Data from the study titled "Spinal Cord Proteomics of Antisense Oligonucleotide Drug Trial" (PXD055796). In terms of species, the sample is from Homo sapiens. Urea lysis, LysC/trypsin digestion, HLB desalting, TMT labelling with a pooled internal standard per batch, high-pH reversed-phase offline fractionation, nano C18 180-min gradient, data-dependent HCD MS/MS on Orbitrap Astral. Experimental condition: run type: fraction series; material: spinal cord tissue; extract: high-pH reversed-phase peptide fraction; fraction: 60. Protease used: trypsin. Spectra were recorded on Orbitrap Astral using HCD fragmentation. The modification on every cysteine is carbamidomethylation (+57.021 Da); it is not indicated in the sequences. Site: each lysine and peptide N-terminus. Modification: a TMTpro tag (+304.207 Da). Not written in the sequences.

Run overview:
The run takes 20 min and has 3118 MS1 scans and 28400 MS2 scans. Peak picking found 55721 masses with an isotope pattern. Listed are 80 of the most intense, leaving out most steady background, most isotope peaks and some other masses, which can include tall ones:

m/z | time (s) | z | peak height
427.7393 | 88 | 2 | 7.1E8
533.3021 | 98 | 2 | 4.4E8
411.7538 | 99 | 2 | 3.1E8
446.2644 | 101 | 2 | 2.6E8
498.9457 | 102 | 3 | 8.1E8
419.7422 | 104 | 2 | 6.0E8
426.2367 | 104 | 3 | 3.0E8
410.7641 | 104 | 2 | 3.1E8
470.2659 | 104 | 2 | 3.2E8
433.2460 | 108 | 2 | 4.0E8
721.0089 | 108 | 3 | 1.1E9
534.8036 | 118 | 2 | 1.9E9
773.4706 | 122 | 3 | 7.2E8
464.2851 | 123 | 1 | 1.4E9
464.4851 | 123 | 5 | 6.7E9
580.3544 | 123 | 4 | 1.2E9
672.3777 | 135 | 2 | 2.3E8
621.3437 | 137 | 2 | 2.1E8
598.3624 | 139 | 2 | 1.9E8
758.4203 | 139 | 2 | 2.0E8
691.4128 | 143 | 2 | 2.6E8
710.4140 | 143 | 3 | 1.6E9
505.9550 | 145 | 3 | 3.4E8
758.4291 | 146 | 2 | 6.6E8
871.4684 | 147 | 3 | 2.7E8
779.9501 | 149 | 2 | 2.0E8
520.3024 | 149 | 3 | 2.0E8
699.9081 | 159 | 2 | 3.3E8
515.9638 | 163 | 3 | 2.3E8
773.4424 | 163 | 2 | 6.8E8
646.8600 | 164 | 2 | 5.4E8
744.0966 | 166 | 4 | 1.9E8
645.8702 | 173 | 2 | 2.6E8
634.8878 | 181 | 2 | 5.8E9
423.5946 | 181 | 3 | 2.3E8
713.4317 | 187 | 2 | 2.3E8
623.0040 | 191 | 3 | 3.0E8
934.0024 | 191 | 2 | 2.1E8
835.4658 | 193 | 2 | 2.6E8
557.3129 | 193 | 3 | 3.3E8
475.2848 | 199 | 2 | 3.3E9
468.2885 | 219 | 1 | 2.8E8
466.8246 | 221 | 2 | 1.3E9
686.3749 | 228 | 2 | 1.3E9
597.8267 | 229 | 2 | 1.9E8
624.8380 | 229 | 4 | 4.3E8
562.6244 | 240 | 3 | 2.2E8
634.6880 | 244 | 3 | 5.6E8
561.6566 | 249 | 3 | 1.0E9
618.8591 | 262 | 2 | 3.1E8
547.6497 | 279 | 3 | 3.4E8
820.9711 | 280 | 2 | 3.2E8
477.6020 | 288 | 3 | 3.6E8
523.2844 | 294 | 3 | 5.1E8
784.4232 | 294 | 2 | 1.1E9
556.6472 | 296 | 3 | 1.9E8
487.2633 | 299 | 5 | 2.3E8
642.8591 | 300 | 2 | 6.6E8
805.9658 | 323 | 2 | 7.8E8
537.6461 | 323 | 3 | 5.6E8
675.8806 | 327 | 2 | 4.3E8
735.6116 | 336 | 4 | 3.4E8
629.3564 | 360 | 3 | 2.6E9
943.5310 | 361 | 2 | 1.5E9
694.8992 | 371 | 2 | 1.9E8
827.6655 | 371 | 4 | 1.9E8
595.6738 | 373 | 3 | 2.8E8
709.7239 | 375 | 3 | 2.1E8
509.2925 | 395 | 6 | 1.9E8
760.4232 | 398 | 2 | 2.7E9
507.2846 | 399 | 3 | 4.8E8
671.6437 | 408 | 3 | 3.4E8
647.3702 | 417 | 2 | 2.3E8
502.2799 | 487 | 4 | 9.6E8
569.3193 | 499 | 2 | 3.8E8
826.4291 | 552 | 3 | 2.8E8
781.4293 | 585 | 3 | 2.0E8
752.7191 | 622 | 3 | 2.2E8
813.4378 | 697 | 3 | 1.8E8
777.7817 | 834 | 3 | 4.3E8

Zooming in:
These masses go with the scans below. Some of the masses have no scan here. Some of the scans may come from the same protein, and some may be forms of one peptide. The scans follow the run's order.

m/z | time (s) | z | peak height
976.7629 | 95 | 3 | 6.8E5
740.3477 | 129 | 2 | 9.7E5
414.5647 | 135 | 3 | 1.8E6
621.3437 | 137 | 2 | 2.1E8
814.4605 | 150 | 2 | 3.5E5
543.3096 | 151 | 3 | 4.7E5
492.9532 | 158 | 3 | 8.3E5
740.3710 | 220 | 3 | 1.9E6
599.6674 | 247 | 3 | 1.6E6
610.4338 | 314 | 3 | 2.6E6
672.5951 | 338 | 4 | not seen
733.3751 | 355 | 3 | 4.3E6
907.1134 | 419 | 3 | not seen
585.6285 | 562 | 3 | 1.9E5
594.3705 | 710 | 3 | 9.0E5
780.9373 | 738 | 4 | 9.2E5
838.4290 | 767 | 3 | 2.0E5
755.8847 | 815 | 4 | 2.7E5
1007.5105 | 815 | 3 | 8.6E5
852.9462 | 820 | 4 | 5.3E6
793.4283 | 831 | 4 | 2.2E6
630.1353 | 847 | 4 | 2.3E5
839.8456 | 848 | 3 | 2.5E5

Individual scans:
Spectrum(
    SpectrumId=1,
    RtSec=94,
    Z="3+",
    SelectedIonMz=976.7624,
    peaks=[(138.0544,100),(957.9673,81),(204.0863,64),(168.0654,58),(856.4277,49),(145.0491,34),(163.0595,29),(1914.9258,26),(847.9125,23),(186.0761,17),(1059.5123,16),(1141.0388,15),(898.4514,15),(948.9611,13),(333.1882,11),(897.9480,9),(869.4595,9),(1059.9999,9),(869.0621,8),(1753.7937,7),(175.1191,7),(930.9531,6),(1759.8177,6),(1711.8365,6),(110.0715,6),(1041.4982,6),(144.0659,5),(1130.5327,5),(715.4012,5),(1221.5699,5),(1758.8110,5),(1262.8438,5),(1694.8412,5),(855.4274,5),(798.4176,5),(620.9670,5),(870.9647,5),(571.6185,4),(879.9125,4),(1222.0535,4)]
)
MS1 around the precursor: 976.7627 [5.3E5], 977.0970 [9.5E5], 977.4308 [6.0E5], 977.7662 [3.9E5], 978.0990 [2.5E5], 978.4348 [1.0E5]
Peptide matches:
#1 YN[+1216.4229]CTATNHIGTR 0.90
Annotation: 110.0715 = imm H, 138.0544 = HexNAc fragment, 144.0659 = HexNAc fragment, 168.0654 = HexNAc-2H2O, 175.1191 = y1, 186.0761 = HexNAc-H2O, 204.0863 = HexNAc, 333.1882 = y3, 798.4176 = y7, 856.4277 = Y0++, 869.4595 = y8, 957.9673 = Y1++, 1059.5123 = Y2++, 1130.5327 = y10, 1221.5699 = Y4++, 1711.8365 = Y0, 1914.9258 = Y1

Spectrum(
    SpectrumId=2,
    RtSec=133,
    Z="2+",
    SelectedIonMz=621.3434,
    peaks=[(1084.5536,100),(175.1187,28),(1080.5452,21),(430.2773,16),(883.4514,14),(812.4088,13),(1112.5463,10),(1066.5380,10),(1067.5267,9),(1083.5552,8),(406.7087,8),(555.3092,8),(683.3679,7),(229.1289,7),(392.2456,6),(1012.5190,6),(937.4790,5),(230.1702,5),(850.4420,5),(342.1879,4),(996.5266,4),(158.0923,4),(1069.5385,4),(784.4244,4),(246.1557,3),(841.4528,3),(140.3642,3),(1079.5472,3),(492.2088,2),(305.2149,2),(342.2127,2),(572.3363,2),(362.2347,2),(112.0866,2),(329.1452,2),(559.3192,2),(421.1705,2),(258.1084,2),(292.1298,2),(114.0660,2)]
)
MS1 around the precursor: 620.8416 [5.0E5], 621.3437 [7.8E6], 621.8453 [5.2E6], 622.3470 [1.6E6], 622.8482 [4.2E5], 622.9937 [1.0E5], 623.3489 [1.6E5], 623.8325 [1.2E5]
Peptide matches:
#1 TYNEALAR 0.99
Annotation: 112.0866 = imm R-NH3, 158.0923 = y1-NH3, 175.1187 = y1, 229.1289 = y2-NH3, 246.1557 = y2, 305.2149 = cleaved tag, 342.2127 = y3-NH3, 430.2773 = y4, 559.3192 = y5, 683.3679 = b3, 812.4088 = b4, 883.4514 = b5, 996.5266 = b6

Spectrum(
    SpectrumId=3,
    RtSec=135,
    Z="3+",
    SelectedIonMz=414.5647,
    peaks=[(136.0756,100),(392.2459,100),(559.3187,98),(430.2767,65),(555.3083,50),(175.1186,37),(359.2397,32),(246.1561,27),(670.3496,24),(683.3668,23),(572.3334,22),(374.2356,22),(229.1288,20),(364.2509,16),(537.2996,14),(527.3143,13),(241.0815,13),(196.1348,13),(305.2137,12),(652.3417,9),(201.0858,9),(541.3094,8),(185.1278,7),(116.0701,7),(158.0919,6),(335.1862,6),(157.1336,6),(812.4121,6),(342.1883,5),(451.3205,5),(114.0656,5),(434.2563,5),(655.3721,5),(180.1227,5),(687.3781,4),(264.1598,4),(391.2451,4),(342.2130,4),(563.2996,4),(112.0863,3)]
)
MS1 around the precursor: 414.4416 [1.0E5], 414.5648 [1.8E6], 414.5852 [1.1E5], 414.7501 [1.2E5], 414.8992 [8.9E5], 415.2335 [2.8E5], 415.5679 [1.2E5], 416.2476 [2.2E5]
The same neutral mass as scan 2, in a different charge state and at about the same time. The peaks in common include scan 2's b3, b4, y1, y2, y4 and y5.
Peptide matches:
#1 TYNEALAR 0.99
Annotation: 112.0863 = imm R-NH3, 136.0756 = imm Y, 157.1336 = AL-CO internal, 158.0919 = y1-NH3, 175.1186 = y1, 180.1227 = y3++, 185.1278 = AL internal, 201.0858 = EA internal, 229.1288 = y2-NH3, 246.1561 = y2, 305.2137 = cleaved tag, 342.2130 = y3-NH3, 359.2397 = y3, 430.2767 = y4, 541.3094 = y5-H2O, 559.3187 = y5, 655.3721 = a3, 683.3668 = b3, 812.4121 = b4

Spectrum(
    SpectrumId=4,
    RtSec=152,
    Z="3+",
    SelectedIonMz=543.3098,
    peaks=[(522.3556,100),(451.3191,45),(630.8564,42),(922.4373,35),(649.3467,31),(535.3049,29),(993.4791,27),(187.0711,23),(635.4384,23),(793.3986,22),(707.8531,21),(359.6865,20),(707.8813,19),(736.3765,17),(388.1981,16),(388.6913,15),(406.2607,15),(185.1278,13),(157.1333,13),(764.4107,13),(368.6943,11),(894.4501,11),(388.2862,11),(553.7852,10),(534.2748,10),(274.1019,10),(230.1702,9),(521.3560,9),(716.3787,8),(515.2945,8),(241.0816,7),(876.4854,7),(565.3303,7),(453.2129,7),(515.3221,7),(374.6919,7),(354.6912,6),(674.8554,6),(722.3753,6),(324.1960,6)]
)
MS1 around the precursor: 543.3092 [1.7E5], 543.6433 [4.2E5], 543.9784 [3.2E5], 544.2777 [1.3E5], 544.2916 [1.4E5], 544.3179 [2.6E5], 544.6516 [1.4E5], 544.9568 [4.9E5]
Peptide matches:
#1 TENSGEALAK 0.99
Annotation: 157.1333 = AL-CO internal, 185.1278 = AL internal, 187.0711 = GE internal, 274.1019 = SGE internal, 406.2607 = b1, 451.3191 = y1, 522.3556 = y2, 535.3049 = b2, 635.4384 = y3, 649.3467 = b3, 736.3765 = b4, 793.3986 = b5, 894.4501 = a6, 922.4373 = b6, 993.4791 = b7

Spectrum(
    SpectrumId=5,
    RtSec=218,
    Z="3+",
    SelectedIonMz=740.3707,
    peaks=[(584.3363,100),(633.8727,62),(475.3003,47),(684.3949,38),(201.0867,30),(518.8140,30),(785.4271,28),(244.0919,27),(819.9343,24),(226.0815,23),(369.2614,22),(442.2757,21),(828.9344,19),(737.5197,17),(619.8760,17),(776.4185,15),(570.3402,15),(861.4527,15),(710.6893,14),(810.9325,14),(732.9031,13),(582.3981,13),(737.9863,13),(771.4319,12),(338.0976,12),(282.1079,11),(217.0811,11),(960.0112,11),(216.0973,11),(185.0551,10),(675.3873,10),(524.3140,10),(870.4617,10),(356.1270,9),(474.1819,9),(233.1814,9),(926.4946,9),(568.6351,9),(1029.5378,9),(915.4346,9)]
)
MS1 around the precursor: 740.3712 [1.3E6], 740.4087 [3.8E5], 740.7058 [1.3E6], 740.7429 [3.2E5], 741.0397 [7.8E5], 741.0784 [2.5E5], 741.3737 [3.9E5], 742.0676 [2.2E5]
Peptide matches:
#1 KPDSMVTN[+0.9840]SSTENEA 0.95
Annotation: 201.0867 = y2-H2O, 216.0973 = EN-CO internal, 217.0811 = TN[+0.9840] internal, 226.0815 = EN-H2O internal, 244.0919 = EN internal, 369.2614 = b1++, 474.1819 = TENE internal, 475.3003 = b3++, 518.8140 = b4++, 584.3363 = b5++, 633.8727 = b6++, 675.3873 = b7-H2O++, 684.3949 = b7++, 732.9031 = b8-H2O++, 737.5197 = b1, 776.4185 = b9-H2O++, 785.4271 = b9++, 819.9343 = b10-H2O++, 828.9344 = b10++, 870.4617 = b11-H2O++

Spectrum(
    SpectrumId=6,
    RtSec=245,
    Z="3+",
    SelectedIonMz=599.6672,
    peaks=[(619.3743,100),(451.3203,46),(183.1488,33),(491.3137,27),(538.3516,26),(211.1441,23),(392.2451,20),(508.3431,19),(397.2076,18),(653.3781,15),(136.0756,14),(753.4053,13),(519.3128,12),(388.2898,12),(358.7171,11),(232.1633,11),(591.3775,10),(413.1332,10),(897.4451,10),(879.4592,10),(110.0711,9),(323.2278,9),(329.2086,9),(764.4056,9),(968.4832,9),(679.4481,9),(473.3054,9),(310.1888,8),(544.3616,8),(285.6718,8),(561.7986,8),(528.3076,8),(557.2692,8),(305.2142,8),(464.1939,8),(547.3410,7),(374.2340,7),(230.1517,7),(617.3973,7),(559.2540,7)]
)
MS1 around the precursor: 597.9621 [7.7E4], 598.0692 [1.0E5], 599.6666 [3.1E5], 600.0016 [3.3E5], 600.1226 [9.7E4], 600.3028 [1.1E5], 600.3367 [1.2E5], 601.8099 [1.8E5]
Peptide matches:
#1 SVQPLADEDSK 0.99
Annotation: 183.1488 = PL-CO internal, 211.1441 = PL internal, 305.2142 = cleaved tag, 392.2451 = b1, 397.2076 = PLAD internal, 451.3203 = y1, 473.3054 = b2-H2O, 491.3137 = b2, 538.3516 = y2, 591.3775 = a3, 619.3743 = b3, 653.3781 = y3, 764.4056 = y4-H2O, 897.4451 = y5, 968.4832 = y6

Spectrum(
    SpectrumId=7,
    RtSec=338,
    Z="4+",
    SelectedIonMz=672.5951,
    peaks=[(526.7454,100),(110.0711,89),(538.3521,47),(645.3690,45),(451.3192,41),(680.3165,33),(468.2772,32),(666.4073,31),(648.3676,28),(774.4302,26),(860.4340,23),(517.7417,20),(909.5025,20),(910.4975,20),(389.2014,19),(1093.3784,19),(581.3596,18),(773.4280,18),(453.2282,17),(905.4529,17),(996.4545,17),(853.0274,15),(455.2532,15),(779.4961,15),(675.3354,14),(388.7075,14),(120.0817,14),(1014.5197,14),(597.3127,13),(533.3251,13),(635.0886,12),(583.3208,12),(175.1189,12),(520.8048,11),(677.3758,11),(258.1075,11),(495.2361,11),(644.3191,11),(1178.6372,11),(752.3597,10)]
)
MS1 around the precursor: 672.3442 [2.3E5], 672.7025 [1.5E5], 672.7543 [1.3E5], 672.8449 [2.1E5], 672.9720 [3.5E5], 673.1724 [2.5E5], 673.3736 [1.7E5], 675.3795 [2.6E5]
Peptide matches:
#1 YLQEAFHVEPEEHQQTLQR selected as M+1 0.90
Annotation: 110.0711 = imm H, 120.0817 = imm F, 175.1189 = y1, 468.2772 = b1, 581.3596 = b2, 597.3127 = b7++, 645.3690 = y5, 773.4280 = y6, 774.4302 = y6 isotope, 909.5025 = b5, 910.4975 = y7

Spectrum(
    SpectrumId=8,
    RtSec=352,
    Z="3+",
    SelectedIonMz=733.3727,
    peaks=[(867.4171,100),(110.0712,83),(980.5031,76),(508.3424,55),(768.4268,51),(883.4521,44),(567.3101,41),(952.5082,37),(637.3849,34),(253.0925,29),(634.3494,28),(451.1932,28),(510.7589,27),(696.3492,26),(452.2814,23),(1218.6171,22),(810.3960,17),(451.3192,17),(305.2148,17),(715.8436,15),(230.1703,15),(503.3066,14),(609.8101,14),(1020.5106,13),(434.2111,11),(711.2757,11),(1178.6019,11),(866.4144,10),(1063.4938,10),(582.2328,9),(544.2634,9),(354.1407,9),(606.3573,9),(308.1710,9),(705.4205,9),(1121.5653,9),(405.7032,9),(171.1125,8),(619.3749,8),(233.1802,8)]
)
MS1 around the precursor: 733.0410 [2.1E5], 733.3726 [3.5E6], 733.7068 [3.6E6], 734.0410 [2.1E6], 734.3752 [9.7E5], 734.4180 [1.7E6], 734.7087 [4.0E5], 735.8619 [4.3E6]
Peptide matches:
#1 FDENGLPTHDMEGK 0.99
Annotation: 110.0712 = imm H, 171.1125 = GL internal, 253.0925 = HD internal, 305.2148 = cleaved tag, 354.1407 = THD internal, 451.1932 = PTHD internal, 451.3192 = y1, 452.2814 = b1, 508.3424 = y2, 510.7589 = y6++, 567.3101 = b2, 582.2328 = PTHDM internal, 609.8101 = y8++, 619.3749 = y3-H2O, 637.3849 = y3, 696.3492 = b3, 711.2757 = PTHDME internal, 715.8436 = b10++, 768.4268 = y4, 810.3960 = b4, 867.4171 = b5, 883.4521 = y5, 952.5082 = a6, 980.5031 = b6, 1020.5106 = y6, 1121.5653 = y7, 1178.6019 = b8, 1218.6171 = y8

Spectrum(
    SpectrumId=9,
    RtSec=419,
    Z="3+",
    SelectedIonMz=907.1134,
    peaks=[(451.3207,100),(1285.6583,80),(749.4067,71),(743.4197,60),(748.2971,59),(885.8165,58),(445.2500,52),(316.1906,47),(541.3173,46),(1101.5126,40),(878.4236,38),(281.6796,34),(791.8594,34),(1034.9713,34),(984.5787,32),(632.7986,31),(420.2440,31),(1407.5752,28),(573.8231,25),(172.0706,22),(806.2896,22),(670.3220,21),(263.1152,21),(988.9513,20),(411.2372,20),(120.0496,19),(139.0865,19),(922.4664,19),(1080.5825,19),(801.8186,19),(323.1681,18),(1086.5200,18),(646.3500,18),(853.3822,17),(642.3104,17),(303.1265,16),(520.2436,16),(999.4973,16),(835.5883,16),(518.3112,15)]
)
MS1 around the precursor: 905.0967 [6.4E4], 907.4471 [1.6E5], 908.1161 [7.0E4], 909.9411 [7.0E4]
Peptide matches:
#1 DTLDYSSNTM[+15.9949]ESALQYEK 0.90
Annotation: 281.6796 = y2-H2O++, 420.2440 = b1, 451.3207 = y1, 743.4197 = y3, 749.4067 = b4, 984.5787 = y5, 999.4973 = b6, 1034.9713 = y15-NH3++, 1086.5200 = b7

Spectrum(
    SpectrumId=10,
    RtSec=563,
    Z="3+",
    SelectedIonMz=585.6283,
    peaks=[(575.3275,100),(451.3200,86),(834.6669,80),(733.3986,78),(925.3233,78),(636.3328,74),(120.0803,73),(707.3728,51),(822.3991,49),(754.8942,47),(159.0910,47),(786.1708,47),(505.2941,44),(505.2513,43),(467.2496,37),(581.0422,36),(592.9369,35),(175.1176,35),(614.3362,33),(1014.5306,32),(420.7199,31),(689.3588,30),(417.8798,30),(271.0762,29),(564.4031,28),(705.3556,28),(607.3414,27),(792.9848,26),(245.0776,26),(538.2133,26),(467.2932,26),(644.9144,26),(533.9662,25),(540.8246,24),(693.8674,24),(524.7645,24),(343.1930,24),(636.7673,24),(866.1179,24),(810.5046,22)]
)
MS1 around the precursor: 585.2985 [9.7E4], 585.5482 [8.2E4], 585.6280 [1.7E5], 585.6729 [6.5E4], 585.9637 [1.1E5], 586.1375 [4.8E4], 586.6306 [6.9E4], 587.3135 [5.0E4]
Peptide matches:
#1 AEMADQ[+0.9840]ASAWLTR 0.95
Annotation: 159.0910 = imm W, 175.1176 = y1, 467.2496 = y8++, 505.2941 = b2, 524.7645 = y9++, 575.3275 = y4, 636.3328 = b3, 689.3588 = b4-H2O, 707.3728 = b4, 733.3986 = y6, 822.3991 = b5

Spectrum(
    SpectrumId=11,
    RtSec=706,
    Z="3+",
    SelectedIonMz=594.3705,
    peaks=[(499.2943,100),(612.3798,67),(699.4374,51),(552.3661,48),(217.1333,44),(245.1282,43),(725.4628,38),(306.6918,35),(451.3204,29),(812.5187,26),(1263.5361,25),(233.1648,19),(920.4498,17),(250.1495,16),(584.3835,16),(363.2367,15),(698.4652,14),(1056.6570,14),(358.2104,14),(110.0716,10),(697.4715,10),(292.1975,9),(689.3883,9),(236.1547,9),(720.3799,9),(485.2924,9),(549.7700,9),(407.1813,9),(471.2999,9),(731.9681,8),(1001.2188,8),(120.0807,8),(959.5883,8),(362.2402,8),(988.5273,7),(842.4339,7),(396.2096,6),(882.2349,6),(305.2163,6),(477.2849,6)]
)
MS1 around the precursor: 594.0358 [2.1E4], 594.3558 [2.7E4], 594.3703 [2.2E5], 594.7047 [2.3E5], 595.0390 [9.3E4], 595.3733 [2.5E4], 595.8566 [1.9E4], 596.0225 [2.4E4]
Peptide matches:
#1 GHLIPFIFTK 0.99
Annotation: 110.0716 = imm H, 120.0807 = imm F, 217.1333 = PF-CO internal, 245.1282 = PF internal, 250.1495 = b2++, 305.2163 = cleaved tag, 306.6918 = b3++, 358.2104 = IPF internal, 362.2402 = b1, 363.2367 = b4++, 451.3204 = y1, 471.2999 = a2, 485.2924 = b6++, 499.2943 = b2, 552.3661 = y2, 584.3835 = a3, 612.3798 = b3, 697.4715 = a4, 699.4374 = y3, 725.4628 = b4, 812.5187 = y4, 959.5883 = y5, 1056.6570 = y6

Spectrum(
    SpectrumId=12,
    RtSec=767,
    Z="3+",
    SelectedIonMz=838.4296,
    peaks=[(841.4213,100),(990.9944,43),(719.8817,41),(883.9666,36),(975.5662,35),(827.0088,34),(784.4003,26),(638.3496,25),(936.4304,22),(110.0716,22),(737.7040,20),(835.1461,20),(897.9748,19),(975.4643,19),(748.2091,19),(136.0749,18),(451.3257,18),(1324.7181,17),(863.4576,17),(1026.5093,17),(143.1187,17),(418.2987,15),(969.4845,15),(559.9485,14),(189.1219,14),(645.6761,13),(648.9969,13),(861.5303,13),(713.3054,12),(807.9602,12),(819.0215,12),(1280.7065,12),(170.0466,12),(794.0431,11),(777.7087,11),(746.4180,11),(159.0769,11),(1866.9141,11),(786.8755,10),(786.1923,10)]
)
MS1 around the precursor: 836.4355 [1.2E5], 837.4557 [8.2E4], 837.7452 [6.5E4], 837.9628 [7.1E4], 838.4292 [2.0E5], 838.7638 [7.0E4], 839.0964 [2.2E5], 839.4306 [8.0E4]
Peptide matches:
#1 ILTVEDHYYEGGIGEAVSSAV 0.99
Annotation: 110.0716 = imm H, 136.0749 = imm Y, 159.0769 = SA internal, 189.1219 = y2, 418.2987 = b1, 638.3496 = b8++, 719.8817 = b9++, 784.4003 = b10++, 841.4213 = b12++, 897.9748 = b13++, 975.5662 = b6, 990.9944 = b15++, 1026.5093 = b16++

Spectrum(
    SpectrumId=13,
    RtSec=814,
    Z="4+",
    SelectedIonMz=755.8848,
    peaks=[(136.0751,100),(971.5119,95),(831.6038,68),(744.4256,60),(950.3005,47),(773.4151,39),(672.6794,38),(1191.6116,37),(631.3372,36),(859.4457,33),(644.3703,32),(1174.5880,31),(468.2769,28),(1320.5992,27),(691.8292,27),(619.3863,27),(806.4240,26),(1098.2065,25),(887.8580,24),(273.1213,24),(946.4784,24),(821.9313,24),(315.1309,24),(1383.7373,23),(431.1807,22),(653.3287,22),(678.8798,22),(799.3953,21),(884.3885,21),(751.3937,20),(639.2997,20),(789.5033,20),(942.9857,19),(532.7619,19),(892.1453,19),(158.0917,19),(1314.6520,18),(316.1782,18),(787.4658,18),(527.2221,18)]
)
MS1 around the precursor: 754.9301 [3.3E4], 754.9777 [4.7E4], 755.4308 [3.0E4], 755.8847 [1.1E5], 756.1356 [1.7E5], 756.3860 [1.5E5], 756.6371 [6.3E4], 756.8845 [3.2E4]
Peptide matches:
#1 YYLDSLDRIGAADYQ[+0.9840]PTEQDILR 0.85
#2 YYLDSLDRIGAADYQPTEQDILR selected as M+1 0.05
Deamidation and a 13C precursor both add about 1 Da.
Annotation, taking the likeliest candidate: 136.0751 = imm Y, 158.0917 = y1-NH3, 315.1309 = GAAD internal, 468.2769 = b1, 631.3372 = b2, 644.3703 = y5, 744.4256 = b3, 773.4151 = y6, 821.9313 = b12++, 859.4457 = b4, 946.4784 = b5, 971.5119 = y8, 1174.5880 = b7

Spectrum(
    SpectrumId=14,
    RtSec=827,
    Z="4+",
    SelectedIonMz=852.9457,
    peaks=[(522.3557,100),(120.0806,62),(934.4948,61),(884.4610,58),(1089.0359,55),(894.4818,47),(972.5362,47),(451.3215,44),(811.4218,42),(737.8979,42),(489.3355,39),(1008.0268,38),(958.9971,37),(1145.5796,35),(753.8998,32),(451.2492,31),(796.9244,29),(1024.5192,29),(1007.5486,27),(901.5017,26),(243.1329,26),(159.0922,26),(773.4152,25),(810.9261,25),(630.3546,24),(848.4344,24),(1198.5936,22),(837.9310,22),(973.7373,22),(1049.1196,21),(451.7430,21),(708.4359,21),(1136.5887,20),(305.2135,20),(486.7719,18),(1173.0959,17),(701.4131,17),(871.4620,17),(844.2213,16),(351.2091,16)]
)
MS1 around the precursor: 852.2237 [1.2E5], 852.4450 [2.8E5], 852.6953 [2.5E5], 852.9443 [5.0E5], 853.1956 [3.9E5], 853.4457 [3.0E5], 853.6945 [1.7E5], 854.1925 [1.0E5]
Peptide matches:
#1 ALPDEAAFIEMEIEATNGAVPQGQRPPPR 0.90
Annotation: 120.0806 = imm F, 243.1329 = IE internal, 305.2135 = cleaved tag, 489.3355 = b2, 630.3546 = y12++, 701.4131 = b4, 737.8979 = y14++, 773.4152 = y15++, 837.9310 = y16++, 848.4344 = p-H2O++++, 894.4818 = y17++, 901.5017 = b6, 958.9971 = y18++, 972.5362 = b7, 1024.5192 = y19++, 1089.0359 = y20++, 1136.5887 = y21-H2O++, 1145.5796 = y21++

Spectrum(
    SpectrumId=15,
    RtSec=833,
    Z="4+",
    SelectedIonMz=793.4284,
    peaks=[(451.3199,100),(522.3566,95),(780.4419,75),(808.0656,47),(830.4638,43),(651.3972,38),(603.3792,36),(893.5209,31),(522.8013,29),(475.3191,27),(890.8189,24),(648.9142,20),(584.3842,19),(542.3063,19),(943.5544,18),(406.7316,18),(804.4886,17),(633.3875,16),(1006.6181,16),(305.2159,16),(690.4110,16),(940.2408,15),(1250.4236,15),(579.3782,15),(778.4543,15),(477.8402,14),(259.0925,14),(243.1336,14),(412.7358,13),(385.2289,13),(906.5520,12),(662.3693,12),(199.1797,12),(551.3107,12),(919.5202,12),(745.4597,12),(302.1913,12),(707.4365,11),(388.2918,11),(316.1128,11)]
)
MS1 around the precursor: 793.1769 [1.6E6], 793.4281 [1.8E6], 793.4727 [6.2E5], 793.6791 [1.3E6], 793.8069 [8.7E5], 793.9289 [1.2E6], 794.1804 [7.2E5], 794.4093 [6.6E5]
Peptide matches:
#1 AVQSRLTGEEVN[+0.9840]SCVEVLLEEAK selected as M+1 0.90
Annotation: 243.1336 = LE internal, 259.0925 = EE internal, 305.2159 = cleaved tag, 316.1128 = GEE internal, 451.3199 = y1, 475.3191 = b2, 522.3566 = y2, 603.3792 = b3, 633.3875 = y3-H2O, 651.3972 = y3, 690.4110 = b4, 780.4419 = y4, 893.5209 = y5, 1006.6181 = y6

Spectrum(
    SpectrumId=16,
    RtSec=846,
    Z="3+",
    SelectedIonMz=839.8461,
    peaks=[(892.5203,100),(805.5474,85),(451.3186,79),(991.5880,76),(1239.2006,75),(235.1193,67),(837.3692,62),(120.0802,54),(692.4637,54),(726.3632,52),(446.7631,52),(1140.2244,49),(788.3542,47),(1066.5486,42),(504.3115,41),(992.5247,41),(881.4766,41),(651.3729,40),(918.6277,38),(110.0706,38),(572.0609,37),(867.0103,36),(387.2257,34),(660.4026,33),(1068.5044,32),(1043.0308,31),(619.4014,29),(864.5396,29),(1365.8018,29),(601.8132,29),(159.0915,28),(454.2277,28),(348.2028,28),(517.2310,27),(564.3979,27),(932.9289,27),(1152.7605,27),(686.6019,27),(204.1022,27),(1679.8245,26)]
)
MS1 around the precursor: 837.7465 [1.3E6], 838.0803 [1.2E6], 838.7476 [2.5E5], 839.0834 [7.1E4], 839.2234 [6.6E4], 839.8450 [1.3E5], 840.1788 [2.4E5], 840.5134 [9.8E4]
Peptide matches:
#1 QAFLQVFVQPHIIQLK 0.99
Annotation: 110.0706 = imm H, 120.0802 = imm F, 348.2028 = PHI internal, 451.3186 = y1, 504.3115 = b2, 564.3979 = y2, 651.3729 = b3, 692.4637 = y3, 805.5474 = y4, 892.5203 = b5, 918.6277 = y5, 991.5880 = b6, 1152.7605 = y7, 1365.8018 = b9

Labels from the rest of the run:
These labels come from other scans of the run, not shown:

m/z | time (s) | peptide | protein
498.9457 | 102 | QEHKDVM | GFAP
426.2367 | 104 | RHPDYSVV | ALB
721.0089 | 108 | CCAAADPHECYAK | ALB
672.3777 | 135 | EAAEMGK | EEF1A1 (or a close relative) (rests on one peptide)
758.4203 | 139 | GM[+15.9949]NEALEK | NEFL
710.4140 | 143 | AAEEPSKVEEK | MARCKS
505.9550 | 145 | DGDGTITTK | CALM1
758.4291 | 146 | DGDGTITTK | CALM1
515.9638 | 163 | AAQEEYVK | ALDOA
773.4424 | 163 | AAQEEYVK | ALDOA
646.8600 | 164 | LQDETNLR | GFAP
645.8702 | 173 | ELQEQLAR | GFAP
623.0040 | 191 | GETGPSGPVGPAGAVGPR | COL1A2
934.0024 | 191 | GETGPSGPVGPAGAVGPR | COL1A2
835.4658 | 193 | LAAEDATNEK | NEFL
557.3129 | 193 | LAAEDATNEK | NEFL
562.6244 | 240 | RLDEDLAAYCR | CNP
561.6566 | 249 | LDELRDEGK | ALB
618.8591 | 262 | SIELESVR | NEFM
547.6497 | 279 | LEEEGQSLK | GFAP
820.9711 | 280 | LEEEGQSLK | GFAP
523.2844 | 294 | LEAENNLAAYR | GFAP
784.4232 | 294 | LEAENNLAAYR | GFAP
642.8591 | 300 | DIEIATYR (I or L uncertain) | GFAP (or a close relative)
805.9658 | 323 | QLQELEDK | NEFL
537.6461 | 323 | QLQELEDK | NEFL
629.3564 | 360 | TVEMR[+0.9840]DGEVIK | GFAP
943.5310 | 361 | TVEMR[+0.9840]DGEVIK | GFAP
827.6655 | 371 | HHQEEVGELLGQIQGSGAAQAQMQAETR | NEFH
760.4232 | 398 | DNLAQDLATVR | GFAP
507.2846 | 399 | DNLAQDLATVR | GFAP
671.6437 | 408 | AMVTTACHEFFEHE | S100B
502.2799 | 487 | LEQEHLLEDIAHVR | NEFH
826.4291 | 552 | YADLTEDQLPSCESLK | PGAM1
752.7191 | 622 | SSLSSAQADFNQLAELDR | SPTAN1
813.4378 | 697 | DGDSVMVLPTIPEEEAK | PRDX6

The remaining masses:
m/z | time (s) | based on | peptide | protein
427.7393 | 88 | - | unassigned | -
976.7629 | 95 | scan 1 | YN[+1216.4229]CTATNHIGTR | NCAM2
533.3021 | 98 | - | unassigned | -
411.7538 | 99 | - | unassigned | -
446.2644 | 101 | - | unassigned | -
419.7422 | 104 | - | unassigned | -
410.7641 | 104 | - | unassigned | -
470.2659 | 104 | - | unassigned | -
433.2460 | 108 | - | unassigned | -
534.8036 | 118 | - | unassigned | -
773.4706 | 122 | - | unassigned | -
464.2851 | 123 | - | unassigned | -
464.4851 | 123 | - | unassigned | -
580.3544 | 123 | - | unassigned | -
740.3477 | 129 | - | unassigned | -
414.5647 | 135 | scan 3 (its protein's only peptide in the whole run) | TYNEALAR | UNC13D (rests on one peptide)
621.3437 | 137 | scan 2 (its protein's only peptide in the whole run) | TYNEALAR | UNC13D (rests on one peptide)
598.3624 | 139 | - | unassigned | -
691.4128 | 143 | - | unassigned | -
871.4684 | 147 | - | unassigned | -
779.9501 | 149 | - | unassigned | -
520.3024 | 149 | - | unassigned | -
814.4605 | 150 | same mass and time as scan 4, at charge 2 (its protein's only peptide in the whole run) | TENSGEALAK | THYN1 (rests on one peptide)
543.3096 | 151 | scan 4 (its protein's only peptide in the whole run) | TENSGEALAK | THYN1 (rests on one peptide)
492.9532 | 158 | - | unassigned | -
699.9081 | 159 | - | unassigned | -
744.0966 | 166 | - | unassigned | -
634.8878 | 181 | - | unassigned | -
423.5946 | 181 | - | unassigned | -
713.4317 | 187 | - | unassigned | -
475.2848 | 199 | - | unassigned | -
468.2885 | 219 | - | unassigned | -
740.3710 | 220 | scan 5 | KPDSMVTN[+0.9840]SSTENEA | DYNC1LI2
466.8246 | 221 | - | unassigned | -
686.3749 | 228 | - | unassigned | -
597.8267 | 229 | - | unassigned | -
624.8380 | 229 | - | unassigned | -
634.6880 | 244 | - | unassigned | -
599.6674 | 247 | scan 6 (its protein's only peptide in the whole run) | SVQPLADEDSK | PDE1B (rests on one peptide)
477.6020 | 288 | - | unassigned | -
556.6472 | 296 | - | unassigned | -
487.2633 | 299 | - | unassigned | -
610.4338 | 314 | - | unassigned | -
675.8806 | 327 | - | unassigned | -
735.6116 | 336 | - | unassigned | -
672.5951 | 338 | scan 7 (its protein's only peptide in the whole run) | YLQEAFHVEPEEHQQTLQR selected as M+1 | UNC13D (rests on one peptide)
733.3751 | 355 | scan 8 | FDENGLPTHDMEGK | CARS1
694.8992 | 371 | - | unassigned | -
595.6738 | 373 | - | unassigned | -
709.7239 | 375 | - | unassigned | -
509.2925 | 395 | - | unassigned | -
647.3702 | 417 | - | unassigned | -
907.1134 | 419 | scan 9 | DTLDYSSNTM[+15.9949]ESALQYEK | CARS1
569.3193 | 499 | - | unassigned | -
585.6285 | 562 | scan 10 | AEMADQ[+0.9840]ASAWLTR | C4A
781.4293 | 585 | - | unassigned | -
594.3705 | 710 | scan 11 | GHLIPFIFTK | WARS1
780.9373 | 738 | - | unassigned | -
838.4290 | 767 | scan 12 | ILTVEDHYYEGGIGEAVSSAV | TKT
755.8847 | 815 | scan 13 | YYLDSLDRIGAADYQ[+0.9840]PTEQDILR | GNAO1
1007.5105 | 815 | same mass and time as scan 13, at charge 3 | YYLDSLDRIGAADYQ[+0.9840]PTEQDILR | GNAO1
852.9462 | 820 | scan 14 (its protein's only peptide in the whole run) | ALPDEAAFIEMEIEATNGAVPQGQRPPPR | ZDHHC9 (rests on one peptide)
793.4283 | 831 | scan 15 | AVQSRLTGEEVN[+0.9840]SCVEVLLEEAK selected as M+1 | CARS1
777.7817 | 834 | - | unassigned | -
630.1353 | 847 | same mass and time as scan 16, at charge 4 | QAFLQVFVQPHIIQLK | NCAM2
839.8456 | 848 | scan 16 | QAFLQVFVQPHIIQLK | NCAM2

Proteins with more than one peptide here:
- Scans 1 and 16: 2 peptides of Neural cell adhesion molecule 2 (NCAM2, O15394). These scans cover residues 293-308 and 473-484 of its 837 residues.
- Scans 2, 3 and 7: 2 peptides of Protein unc-13 homolog D (UNC13D, Q70J99). These scans cover residues 84-102 and 600-607 of its 1090 residues.
- Scans 8, 9 and 15: 3 peptides of Cysteine--tRNA ligase, cytoplasmic (CARS1, P49589). These scans cover residues 169-191, 440-457 and 701-714 of its 748 residues.